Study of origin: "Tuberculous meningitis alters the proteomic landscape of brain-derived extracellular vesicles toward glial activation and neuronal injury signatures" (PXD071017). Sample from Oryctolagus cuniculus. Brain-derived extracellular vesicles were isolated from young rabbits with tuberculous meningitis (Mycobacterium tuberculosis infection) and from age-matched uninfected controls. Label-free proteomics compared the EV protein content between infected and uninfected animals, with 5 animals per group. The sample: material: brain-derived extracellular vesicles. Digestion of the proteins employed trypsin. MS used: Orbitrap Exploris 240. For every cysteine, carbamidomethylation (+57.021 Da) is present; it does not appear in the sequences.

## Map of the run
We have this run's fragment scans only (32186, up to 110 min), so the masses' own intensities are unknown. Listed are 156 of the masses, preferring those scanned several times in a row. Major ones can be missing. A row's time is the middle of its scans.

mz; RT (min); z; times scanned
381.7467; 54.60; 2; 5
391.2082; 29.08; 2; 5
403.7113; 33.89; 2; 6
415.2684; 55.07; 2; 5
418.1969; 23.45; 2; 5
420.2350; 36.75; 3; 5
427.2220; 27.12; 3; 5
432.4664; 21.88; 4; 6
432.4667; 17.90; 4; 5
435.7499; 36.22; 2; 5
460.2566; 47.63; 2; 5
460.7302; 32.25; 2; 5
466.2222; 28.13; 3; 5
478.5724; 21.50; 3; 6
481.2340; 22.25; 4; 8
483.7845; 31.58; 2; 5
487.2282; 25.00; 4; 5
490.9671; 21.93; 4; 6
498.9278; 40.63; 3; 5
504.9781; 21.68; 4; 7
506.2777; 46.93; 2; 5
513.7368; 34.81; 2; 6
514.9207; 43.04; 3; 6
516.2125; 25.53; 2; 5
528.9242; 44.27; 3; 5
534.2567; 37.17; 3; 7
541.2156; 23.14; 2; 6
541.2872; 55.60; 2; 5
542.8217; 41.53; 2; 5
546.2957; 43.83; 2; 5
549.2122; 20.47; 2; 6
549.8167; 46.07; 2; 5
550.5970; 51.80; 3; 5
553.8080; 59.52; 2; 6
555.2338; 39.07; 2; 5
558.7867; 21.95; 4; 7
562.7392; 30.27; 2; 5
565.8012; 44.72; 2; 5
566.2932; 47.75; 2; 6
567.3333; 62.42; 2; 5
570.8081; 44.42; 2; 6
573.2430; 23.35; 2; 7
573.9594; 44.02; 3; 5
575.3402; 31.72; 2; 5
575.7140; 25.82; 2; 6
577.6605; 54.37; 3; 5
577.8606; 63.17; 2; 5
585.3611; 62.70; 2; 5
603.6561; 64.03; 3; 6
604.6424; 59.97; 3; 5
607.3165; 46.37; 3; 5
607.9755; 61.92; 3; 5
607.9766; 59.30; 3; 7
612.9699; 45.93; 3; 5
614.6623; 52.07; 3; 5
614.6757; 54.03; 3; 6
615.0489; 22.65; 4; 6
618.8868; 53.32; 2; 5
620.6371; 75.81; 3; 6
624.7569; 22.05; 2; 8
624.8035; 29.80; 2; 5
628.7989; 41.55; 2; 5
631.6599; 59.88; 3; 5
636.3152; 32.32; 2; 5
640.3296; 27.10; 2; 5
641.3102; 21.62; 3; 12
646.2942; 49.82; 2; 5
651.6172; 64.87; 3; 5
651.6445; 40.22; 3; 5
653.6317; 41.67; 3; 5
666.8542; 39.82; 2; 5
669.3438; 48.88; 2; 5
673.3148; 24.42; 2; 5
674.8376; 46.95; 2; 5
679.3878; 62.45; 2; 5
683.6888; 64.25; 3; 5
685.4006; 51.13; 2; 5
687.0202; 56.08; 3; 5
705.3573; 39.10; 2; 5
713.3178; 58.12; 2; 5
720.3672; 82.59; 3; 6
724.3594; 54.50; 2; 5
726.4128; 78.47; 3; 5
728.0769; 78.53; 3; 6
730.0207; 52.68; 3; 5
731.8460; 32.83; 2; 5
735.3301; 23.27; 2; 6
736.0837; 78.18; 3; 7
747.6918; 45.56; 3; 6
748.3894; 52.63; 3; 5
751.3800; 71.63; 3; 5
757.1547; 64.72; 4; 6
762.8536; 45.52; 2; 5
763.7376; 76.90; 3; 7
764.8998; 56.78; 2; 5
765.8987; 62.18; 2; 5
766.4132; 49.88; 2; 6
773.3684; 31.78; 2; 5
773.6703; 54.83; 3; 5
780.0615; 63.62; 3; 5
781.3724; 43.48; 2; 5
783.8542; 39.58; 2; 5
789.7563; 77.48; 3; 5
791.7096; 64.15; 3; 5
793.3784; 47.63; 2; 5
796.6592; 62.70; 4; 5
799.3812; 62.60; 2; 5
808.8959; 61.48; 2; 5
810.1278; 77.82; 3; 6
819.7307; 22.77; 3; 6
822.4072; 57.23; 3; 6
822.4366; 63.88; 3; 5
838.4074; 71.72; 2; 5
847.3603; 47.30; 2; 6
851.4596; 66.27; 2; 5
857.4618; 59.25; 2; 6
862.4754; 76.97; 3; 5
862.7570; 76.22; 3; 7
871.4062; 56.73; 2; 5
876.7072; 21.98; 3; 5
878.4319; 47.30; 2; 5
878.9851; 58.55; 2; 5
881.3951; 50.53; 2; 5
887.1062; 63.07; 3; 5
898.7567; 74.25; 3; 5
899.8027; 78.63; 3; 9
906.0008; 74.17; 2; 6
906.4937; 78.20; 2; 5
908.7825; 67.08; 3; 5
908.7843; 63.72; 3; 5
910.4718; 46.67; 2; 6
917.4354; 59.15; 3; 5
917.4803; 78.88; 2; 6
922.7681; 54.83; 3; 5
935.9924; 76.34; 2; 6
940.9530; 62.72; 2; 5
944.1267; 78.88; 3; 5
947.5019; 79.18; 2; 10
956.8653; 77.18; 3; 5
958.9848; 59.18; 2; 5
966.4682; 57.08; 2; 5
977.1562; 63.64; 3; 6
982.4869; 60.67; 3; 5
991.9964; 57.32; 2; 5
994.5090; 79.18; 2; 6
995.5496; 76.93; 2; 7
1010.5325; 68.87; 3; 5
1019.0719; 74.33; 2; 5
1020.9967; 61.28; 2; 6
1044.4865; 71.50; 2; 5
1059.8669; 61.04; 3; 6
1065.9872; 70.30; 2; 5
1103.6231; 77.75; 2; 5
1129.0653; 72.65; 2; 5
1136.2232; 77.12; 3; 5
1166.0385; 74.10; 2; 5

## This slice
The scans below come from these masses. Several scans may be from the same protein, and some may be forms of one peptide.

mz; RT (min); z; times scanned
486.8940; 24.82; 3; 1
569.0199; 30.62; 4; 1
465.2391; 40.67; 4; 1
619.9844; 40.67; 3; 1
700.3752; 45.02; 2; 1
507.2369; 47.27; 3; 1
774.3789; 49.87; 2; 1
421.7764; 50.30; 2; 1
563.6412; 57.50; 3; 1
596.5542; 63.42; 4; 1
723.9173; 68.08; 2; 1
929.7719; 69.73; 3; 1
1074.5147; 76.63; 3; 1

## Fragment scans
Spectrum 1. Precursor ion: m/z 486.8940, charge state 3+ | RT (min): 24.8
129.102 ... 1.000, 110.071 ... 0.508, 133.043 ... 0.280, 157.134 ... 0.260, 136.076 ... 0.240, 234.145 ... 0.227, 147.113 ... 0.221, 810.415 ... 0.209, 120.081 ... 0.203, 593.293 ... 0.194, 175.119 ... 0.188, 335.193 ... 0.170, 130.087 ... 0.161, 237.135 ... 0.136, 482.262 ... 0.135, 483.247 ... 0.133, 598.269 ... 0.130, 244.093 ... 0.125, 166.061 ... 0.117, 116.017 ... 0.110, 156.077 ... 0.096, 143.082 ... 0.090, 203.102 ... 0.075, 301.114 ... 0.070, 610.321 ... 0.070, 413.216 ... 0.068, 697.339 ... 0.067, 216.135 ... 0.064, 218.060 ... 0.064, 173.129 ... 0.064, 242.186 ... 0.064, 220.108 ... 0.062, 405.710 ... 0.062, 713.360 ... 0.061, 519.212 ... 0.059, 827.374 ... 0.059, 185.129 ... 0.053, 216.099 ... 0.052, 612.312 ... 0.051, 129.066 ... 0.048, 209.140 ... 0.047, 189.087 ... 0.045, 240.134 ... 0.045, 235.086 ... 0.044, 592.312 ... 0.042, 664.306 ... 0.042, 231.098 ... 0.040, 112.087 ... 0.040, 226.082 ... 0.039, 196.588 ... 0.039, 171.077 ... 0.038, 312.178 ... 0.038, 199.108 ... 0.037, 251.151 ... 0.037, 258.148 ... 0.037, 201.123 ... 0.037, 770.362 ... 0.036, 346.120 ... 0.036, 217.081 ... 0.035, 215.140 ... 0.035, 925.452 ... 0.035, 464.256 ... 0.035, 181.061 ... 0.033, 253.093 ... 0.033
Hits:
1. LKTECGCQFTSK (0.99)
Peak assignments: 120.081 is imm. F | 129.102 is y1-H2O | 130.087 is y1-NH3 | 133.043 is imm. C(cam) | 147.113 is y1 | 216.135 is y2-H2O | 234.145 is y2 | 242.186 is b2 | 335.193 is y3 | 346.120 is int. GCQ | 464.256 is y4-H2O | 482.262 is y4 | 592.312 is y5-H2O | 593.293 is y5-NH3 | 610.321 is y5 | 827.374 is y7
Probable co-eluting peptide: VHLENM[+15.9949]GSHDIVDGNHR (4+), giving 175.119 is y1 | 237.135 is b2 | 312.178 is y2 | 483.247 is y4 | 598.269 is y5 | 697.339 is y6 | 925.452 is y8

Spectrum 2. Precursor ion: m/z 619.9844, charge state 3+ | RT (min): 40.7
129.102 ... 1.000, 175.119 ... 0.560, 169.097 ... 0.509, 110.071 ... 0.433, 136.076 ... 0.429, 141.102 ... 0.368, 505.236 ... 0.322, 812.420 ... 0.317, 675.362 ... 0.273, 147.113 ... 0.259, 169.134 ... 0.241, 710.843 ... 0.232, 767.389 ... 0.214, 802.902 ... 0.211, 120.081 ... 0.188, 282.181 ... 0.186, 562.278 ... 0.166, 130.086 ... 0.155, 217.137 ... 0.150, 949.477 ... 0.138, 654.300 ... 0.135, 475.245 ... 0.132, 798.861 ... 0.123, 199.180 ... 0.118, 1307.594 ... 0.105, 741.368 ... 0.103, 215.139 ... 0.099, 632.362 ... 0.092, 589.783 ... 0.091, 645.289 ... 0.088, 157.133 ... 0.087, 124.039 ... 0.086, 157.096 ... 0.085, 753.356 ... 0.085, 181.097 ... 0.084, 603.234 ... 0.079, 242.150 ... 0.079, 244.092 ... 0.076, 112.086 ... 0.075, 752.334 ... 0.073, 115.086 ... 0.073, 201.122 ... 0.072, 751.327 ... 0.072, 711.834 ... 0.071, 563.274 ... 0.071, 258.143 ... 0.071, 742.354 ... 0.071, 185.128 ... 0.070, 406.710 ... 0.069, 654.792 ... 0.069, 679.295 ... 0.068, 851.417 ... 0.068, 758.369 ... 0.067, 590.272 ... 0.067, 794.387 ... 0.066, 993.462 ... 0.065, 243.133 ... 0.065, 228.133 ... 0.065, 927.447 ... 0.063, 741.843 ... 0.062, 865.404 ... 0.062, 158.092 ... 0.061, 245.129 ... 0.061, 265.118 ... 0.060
Hits:
1. GVPALIENDHHLNCIR (0.99)
Peak assignments: 110.071 is imm. H | 112.086 is imm. R-NH3 | 129.102 is a2 | 141.102 is int. PA-CO | 157.096 is b2 | 157.133 is int. AL-CO | 158.092 is y1-NH3 | 169.097 is int. PA | 175.119 is y1 | 185.128 is int. AL | 215.139 is int. IE-CO | 228.133 is int. LN | 243.133 is int. IE | 244.092 is int. EN | 282.181 is int. PAL | 406.710 is y6(2+) | 475.245 is y7(2+) | 562.278 is y4 | 589.783 is y9(2+) | 645.289 is y10-H2O(2+) | 654.300 is y10(2+) | 675.362 is y5 | 710.843 is y11(2+) | 758.369 is y12-H2O(2+) | 767.389 is y12(2+) | 794.387 is y13-NH3(2+) | 802.902 is y13(2+) | 812.420 is y6 | 949.477 is y7 | 1307.594 is y10

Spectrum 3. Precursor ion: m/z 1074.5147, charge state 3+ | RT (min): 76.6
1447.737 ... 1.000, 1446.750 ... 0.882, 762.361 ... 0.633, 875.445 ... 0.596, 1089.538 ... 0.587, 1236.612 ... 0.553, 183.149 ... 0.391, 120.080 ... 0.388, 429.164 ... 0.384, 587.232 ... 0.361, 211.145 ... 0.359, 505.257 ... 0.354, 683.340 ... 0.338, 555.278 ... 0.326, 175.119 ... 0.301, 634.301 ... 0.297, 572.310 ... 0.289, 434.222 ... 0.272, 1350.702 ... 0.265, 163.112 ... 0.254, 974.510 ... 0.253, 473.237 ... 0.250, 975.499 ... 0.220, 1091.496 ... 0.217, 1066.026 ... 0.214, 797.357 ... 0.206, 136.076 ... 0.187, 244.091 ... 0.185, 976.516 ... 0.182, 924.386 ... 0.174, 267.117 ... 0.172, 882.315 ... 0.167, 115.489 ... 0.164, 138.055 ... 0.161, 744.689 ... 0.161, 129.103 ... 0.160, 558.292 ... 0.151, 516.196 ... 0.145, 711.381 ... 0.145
Hits:
1. MYPTDDSAPLPAGTLDQPLFDVIQEAMQR at M+2 (0.85)
2. MYPTDDSAPLPAGTLDQ[+0.9840]PLFDVIQEAMQR at M+1 (0.05)
Peak assignments (top candidate): 120.080 is imm. F | 136.076 is imm. Y | 175.119 is y1 | 183.149 is int. PL-CO | 211.145 is int. PL | 267.117 is a2 | 429.164 is int. PTDD | 434.222 is y3 | 505.257 is y4 | 516.196 is int. PTDDS | 555.278 is int. PAGTLD | 572.310 is int. PLFDV | 587.232 is int. PTDDSA | 634.301 is y5 | 762.361 is y6 | 875.445 is y7 | 974.510 is y8 | 1089.538 is y9 | 1236.612 is y10 | 1446.750 is y12

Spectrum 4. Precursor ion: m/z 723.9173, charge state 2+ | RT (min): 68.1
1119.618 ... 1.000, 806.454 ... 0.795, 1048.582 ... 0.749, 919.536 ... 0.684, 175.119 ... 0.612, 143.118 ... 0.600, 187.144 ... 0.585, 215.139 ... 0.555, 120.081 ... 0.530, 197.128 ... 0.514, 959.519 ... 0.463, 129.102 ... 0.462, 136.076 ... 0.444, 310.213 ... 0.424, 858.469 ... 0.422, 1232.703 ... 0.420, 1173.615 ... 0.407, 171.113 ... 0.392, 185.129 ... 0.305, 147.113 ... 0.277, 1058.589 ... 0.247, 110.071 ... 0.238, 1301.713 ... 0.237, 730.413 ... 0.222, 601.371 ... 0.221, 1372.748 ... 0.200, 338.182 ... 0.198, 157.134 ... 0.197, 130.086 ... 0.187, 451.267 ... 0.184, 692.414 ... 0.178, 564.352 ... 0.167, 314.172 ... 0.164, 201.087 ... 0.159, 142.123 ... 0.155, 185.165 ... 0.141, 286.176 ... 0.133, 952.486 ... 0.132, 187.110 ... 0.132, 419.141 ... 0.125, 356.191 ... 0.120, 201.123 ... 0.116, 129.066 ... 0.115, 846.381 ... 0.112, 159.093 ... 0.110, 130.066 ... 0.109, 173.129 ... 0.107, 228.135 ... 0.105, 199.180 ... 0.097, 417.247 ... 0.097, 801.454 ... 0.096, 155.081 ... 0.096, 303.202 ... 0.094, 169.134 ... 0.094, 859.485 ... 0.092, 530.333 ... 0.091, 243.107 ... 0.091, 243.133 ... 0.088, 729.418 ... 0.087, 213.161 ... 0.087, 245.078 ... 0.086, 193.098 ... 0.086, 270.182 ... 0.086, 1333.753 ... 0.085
Hits:
1. LTLAEINQILYR (0.99)
Peak assignments: 136.076 is imm. Y | 157.134 is int. LA-CO | 175.119 is y1 | 185.129 is int. LA | 187.144 is a2 | 197.128 is b2-H2O | 201.087 is int. AE | 215.139 is b2 | 228.135 is int. IN | 243.107 is int. NQ | 243.133 is int. EI | 286.176 is int. TLA | 310.213 is b3-H2O | 314.172 is int. LAE | 338.182 is y2 | 356.191 is int. INQ | 451.267 is y3 | 564.352 is y4 | 692.414 is y5 | 806.454 is y6 | 919.536 is y7 | 1048.582 is y8 | 1119.618 is y9 | 1232.703 is y10 | 1333.753 is y11

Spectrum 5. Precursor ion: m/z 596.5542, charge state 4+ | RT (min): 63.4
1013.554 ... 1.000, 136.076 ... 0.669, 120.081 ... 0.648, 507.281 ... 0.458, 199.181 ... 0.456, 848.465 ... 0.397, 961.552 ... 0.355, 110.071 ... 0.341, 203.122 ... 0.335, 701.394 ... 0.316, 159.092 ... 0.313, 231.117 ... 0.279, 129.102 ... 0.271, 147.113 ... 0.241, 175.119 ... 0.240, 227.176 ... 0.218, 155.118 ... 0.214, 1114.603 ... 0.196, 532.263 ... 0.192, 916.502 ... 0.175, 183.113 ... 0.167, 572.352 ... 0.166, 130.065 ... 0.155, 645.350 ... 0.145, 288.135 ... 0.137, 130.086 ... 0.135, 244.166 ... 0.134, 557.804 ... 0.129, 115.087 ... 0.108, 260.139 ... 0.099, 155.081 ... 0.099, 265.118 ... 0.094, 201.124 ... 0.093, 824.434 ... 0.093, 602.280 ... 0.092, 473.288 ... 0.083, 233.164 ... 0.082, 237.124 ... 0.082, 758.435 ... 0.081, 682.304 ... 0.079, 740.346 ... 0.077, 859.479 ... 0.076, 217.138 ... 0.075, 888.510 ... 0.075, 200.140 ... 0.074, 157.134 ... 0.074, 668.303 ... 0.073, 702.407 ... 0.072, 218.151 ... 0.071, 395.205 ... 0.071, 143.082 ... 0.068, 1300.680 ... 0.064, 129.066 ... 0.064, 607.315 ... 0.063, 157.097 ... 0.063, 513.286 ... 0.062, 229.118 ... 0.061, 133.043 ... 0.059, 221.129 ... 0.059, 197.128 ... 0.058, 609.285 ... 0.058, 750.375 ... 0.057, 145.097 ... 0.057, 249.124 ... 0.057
Hits:
1. VGADNHMLHLDCVTLQTFLAK (0.90)
Peak assignments: 110.071 is imm. H | 120.081 is imm. F | 129.102 is a2 | 130.086 is y1-NH3 | 133.043 is imm. C(cam) | 147.113 is y1 | 157.097 is b2 | 200.140 is a3 | 201.124 is y2-NH3 | 218.151 is y2 | 602.280 is b11(2+) | 682.304 is b12(2+)

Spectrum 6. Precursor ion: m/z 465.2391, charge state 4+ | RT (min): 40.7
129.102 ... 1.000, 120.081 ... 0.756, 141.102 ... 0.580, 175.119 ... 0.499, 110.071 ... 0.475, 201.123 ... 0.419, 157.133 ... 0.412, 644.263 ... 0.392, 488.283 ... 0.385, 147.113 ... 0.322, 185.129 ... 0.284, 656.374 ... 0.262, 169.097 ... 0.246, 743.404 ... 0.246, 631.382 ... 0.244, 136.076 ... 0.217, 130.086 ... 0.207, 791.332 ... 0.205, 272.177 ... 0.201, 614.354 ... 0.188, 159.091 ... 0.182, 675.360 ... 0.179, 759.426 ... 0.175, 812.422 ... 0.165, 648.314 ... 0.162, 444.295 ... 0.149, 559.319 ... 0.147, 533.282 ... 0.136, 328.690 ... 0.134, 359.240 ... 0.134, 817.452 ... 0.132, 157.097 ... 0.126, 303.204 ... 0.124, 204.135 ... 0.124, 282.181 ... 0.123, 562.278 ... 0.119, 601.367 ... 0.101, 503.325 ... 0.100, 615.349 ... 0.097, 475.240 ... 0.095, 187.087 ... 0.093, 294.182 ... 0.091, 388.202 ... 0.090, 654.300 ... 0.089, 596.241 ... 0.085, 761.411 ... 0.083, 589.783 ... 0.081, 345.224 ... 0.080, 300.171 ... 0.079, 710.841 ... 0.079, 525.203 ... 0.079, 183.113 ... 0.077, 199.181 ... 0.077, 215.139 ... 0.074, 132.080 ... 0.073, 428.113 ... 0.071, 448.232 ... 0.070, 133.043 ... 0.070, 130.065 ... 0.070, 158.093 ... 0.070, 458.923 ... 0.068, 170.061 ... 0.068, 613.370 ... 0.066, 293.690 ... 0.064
The same neutral mass as scan 2, at another charge and at about the same time. Recurring here: scan 2's y1, y4, y5, y6, y7(2+), y9(2+), y10(2+) and y11(2+).
Hits:
1. GVPALIENDHHLNCIR (0.99)
Peak assignments: 110.071 is imm. H | 129.102 is a2 | 133.043 is imm. C(cam) | 157.097 is b2 | 158.093 is y1-NH3 | 175.119 is y1 | 282.181 is int. PAL | 448.232 is y3 | 475.240 is y7(2+) | 562.278 is y4 | 589.783 is y9(2+) | 654.300 is y10(2+) | 675.360 is y5 | 710.841 is y11(2+) | 812.422 is y6
Probable co-eluting peptide: ERNEDFIEIAR (3+), giving 359.240 is y3 | 488.283 is y4 | 601.367 is y5 | 644.263 is b5 | 791.332 is b6

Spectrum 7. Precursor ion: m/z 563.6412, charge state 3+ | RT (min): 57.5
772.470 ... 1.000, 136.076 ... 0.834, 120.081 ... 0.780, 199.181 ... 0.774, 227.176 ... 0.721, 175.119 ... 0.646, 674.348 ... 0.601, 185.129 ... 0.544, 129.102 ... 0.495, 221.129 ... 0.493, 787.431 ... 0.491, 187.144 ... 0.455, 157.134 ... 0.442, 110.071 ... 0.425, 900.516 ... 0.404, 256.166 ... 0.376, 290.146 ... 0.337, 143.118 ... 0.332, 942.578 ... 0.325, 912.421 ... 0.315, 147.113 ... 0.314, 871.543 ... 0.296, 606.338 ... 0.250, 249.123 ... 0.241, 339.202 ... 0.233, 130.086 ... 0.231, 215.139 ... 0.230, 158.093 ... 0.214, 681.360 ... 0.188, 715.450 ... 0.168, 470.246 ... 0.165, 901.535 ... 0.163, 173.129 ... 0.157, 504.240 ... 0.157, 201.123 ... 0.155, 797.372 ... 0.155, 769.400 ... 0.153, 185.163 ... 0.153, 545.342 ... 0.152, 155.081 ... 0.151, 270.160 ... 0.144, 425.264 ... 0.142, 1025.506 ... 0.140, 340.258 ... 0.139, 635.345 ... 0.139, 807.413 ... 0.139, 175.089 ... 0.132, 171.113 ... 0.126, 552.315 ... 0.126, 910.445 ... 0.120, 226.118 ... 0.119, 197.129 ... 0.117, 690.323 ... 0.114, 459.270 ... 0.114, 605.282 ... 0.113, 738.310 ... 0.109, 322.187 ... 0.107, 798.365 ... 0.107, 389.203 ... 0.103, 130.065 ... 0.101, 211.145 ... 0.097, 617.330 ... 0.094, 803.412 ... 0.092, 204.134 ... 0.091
Hits:
1. KYTEIIATYFQGVR (0.90)
Peak assignments: 120.081 is imm. F | 136.076 is imm. Y | 158.093 is y1-NH3 | 175.119 is y1 | 459.270 is y4 | 504.240 is b4-H2O | 606.338 is y5 | 617.330 is b5-H2O | 635.345 is b5 | 769.400 is y6
Probable co-eluting peptide: ILLLGLDNAGK (2+), giving 147.113 is y1 | 204.134 is y2 | 227.176 is b2 | 340.258 is b3 | 674.348 is y7 | 787.431 is y8 | 900.516 is y9

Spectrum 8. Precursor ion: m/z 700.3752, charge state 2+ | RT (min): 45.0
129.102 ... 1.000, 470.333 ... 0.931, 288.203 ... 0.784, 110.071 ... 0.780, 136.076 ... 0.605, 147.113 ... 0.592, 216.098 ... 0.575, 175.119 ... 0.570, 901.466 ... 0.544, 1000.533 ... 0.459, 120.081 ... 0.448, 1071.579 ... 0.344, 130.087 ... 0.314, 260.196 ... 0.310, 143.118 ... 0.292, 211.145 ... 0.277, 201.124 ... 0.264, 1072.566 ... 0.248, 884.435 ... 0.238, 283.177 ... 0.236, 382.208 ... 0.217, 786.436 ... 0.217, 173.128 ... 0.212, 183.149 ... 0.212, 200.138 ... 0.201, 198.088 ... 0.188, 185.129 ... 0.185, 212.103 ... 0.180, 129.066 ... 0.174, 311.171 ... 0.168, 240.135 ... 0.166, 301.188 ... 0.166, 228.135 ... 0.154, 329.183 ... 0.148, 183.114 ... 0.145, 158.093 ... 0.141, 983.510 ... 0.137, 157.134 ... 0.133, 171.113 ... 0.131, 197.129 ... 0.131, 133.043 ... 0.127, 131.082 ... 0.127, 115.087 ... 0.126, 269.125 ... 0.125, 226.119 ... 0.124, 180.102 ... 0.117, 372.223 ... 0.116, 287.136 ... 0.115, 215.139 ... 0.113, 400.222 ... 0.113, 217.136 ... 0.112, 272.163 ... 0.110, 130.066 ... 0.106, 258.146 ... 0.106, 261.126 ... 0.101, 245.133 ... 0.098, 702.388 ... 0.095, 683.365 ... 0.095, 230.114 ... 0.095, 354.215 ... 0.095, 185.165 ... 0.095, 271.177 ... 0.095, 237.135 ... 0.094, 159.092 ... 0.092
Hits:
1. AGSLAVDNSDPILK (0.99)
Peak assignments: 129.066 is b2 | 129.102 is y1-H2O | 130.087 is y1-NH3 | 147.113 is y1 | 198.088 is b3-H2O | 216.098 is b3 | 240.135 is int. GSL-H2O | 258.146 is int. GSL | 260.196 is y2 | 272.163 is int. SLA | 301.188 is a4 | 311.171 is b4-H2O | 329.183 is b4 | 372.223 is a5 | 382.208 is b5-H2O | 400.222 is b5 | 470.333 is y4 | 786.436 is y7 | 884.435 is y8-NH3 | 901.466 is y8 | 983.510 is y9-NH3 | 1000.533 is y9 | 1071.579 is y10

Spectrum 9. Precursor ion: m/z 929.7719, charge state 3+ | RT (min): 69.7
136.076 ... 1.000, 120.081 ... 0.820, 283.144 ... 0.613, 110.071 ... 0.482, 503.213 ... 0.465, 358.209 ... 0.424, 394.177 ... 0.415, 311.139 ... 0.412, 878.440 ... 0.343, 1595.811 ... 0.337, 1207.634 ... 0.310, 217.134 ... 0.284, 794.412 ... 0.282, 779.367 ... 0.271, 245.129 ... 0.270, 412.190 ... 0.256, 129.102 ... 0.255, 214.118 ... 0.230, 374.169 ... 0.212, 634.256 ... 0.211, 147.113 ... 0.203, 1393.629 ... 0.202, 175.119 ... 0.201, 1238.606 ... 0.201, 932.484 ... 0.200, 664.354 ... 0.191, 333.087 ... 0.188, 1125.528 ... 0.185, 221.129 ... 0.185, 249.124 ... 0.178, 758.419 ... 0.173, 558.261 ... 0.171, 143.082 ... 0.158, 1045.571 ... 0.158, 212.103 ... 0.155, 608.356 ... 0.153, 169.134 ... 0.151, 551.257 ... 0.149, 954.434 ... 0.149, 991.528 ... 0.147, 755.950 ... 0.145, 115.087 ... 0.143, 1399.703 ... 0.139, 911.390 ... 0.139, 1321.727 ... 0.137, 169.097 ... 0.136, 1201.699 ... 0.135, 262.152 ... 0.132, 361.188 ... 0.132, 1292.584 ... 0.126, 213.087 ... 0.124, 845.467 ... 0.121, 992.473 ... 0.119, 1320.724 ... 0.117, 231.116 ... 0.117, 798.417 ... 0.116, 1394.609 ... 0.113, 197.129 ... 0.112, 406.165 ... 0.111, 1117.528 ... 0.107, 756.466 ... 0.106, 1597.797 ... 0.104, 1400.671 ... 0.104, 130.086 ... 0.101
Hits:
1. YFTFPFEEMPVSTEETMIHLPNK (0.90)
Peak assignments: 110.071 is imm. H | 120.081 is imm. F | 129.102 is y1-H2O | 130.086 is y1-NH3 | 136.076 is imm. Y | 147.113 is y1 | 283.144 is a2 | 311.139 is b2 | 358.209 is y3 | 394.177 is b3-H2O | 406.165 is int. FEE | 412.190 is b3 | 503.213 is int. PFEE | 608.356 is y5 | 634.256 is int. PFEEM | 798.417 is y14(2+) | 1399.703 is y12 | 1595.811 is y14

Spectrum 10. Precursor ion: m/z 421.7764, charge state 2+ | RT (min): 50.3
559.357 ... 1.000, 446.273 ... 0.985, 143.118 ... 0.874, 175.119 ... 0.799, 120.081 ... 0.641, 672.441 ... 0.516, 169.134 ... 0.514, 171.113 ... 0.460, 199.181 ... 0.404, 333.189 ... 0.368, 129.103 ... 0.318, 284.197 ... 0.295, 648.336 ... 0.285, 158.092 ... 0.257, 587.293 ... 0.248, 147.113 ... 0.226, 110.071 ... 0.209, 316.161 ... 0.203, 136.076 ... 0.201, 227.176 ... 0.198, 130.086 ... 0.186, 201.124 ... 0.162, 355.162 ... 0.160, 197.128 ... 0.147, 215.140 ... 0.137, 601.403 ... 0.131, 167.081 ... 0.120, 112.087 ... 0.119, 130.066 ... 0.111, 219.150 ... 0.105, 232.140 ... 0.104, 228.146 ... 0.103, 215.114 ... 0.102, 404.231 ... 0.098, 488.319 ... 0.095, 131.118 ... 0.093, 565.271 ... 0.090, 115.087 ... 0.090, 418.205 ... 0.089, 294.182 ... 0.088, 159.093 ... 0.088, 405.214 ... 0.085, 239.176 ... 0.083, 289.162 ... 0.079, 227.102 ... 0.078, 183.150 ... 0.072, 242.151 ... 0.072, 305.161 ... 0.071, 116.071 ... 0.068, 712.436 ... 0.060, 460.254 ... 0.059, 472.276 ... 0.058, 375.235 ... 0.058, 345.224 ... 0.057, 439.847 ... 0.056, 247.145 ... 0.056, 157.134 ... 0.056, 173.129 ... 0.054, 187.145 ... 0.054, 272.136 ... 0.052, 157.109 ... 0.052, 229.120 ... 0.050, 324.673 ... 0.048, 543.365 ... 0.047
Hits:
1. GLLLITGR (0.99)
Peak assignments: 112.087 is imm. R-NH3 | 143.118 is a2 | 157.109 is y1-H2O | 158.092 is y1-NH3 | 171.113 is b2 | 175.119 is y1 | 187.145 is int. IT-CO | 197.128 is int. IT-H2O | 199.181 is int. LL-CO | 215.114 is y2-NH3 | 215.140 is int. IT | 227.176 is int. LL | 232.140 is y2 | 284.197 is b3 | 316.161 is y3-NH3 | 333.189 is y3 | 446.273 is y4 | 559.357 is y5 | 672.441 is y6

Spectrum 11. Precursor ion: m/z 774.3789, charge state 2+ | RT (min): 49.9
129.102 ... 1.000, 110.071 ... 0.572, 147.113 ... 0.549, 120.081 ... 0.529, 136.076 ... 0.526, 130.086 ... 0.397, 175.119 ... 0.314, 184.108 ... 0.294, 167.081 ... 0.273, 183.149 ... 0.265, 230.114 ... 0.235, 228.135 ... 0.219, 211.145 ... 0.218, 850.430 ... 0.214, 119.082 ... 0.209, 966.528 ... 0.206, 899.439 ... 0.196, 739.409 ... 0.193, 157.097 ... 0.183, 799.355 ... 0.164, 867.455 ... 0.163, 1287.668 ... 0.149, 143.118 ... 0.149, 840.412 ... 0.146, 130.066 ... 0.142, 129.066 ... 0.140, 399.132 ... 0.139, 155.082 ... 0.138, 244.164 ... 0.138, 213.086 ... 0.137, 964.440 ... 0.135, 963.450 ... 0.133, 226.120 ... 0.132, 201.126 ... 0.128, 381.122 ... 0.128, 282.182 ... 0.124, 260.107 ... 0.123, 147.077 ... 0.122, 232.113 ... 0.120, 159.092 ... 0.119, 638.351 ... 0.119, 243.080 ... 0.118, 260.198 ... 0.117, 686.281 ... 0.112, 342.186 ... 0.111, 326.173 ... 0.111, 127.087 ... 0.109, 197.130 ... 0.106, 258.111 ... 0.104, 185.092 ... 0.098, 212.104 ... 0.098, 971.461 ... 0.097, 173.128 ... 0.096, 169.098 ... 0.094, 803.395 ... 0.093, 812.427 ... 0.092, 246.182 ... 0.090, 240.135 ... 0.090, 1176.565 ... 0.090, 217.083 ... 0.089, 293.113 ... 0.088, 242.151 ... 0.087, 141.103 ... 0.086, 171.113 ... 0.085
Hits:
1. QMSSFVQTGSTFVK at M+1 (0.98)
Peak assignments: 120.081 is imm. F | 129.102 is y1-H2O | 130.086 is y1-NH3 | 147.113 is y1 | 232.113 is a2 | 243.080 is b2-NH3 | 246.182 is y2 | 260.107 is b2 | 638.351 is y6 | 739.409 is y7 | 850.430 is y8-NH3 | 867.455 is y8 | 966.528 is y9 | 1287.668 is y12

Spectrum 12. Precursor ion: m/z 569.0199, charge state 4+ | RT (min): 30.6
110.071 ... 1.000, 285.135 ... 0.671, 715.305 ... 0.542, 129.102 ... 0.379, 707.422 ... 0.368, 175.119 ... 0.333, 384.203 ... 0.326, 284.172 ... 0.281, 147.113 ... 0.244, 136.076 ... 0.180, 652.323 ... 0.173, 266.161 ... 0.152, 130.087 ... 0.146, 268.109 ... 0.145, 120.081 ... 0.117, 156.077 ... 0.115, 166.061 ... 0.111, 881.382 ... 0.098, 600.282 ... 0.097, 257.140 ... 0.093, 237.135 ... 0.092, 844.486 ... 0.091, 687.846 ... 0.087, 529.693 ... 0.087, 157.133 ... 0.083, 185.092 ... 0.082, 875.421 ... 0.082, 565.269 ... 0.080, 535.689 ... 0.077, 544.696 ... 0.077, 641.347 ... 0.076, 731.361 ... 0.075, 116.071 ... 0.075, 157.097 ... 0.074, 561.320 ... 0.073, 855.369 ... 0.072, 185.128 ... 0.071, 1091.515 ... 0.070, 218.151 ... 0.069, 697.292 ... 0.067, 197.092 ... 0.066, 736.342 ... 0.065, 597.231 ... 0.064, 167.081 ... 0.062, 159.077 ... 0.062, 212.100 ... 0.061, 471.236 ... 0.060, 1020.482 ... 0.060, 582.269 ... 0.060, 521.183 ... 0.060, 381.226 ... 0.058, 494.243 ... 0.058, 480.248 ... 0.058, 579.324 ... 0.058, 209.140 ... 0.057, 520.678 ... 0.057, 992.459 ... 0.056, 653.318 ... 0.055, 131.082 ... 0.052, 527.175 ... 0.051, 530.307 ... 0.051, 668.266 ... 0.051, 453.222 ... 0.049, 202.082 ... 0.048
Hits:
1. FHVSEDPSASNEEHPNLVHK (0.99)
Peak assignments: 110.071 is imm. H | 120.081 is imm. F | 129.102 is y1-H2O | 130.087 is y1-NH3 | 131.082 is int. SA-CO | 147.113 is y1 | 157.097 is int. PS-CO | 159.077 is int. SA | 167.081 is int. PS-H2O | 185.092 is int. PS | 202.082 is int. SN | 209.140 is int. HV-CO | 237.135 is int. HV | 257.140 is a2 | 266.161 is y2-H2O | 284.172 is y2 | 285.135 is b2 | 384.203 is b3 | 453.222 is b4-H2O | 471.236 is b4 | 582.269 is b5-H2O | 600.282 is b5 | 652.323 is y11(2+) | 687.846 is y12(2+) | 697.292 is b6-H2O | 707.422 is y6 | 715.305 is b6 | 731.361 is y13(2+) | 844.486 is y7 | 881.382 is b8-H2O

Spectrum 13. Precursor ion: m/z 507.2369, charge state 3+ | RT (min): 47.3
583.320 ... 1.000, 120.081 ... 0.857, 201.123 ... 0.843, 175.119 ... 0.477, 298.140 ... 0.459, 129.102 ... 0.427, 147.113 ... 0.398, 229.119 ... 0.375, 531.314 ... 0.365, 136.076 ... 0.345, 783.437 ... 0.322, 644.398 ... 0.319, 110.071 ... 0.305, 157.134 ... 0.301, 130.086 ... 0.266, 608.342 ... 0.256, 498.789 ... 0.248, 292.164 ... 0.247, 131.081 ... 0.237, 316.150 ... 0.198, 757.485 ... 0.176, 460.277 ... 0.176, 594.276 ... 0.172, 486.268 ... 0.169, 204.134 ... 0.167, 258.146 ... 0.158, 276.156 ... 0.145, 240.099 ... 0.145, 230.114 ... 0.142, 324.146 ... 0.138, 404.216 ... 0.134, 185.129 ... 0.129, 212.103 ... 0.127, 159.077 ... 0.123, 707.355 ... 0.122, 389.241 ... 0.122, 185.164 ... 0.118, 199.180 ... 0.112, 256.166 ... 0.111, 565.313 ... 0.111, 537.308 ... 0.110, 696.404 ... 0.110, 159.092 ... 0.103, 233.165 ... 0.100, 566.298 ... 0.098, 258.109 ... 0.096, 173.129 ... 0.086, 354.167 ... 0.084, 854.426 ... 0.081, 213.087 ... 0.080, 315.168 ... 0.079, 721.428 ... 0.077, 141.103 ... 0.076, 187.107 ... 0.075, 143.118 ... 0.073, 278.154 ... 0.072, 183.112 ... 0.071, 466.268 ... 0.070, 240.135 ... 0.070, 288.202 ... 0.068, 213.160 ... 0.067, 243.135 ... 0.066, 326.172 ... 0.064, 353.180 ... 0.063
Hits:
1. ALWHFSCDVAEGK (0.90)
Peak assignments: 110.071 is imm. H | 120.081 is imm. F | 129.102 is y1-H2O | 130.086 is y1-NH3 | 147.113 is y1 | 157.134 is a2 | 159.092 is imm. W | 185.129 is b2 | 187.107 is y2-NH3 | 204.134 is y2 | 315.168 is y3-H2O | 316.150 is y3-NH3 | 404.216 is y4 | 594.276 is b10(2+)
Probable co-eluting peptide: QEILAALEK (2+), giving 258.109 is b2 | 276.156 is y2 | 389.241 is y3 | 460.277 is y4 | 531.314 is y5 | 644.398 is y6 | 757.485 is y7

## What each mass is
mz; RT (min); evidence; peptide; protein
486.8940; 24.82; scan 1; LKTECGCQFTSK; CUL3
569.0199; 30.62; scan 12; FHVSEDPSASNEEHPNLVHK; AGL
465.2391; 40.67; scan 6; GVPALIENDHHLNCIR; AGL
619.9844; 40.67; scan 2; GVPALIENDHHLNCIR; AGL
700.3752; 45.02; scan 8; AGSLAVDNSDPILK; AGL
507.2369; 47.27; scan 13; ALWHFSCDVAEGK; AGL
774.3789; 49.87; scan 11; QMSSFVQTGSTFVK at M+1; AGL
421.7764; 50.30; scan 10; GLLLITGR; AGL
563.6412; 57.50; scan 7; KYTEIIATYFQGVR; AGL
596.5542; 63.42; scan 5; VGADNHMLHLDCVTLQTFLAK; AGL
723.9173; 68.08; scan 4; LTLAEINQILYR; AGL
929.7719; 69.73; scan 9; YFTFPFEEMPVSTEETMIHLPNK; AGL
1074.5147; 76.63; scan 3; MYPTDDSAPLPAGTLDQPLFDVIQEAMQR at M+2; AGL

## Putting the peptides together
- Scans 2, 3, 4, 5, 6, 7, 8, 9, 10, 11, 12 and 13: 11 peptides of Glycogen debranching enzyme (AGL, P35574). These scans cover residues 138-158, 276-288, 293-308, 452-474, 534-547, 899-912, 922-933, 1048-1061, 1132-1139, 1205-1233 and 1362-1381 of its 1555 residues.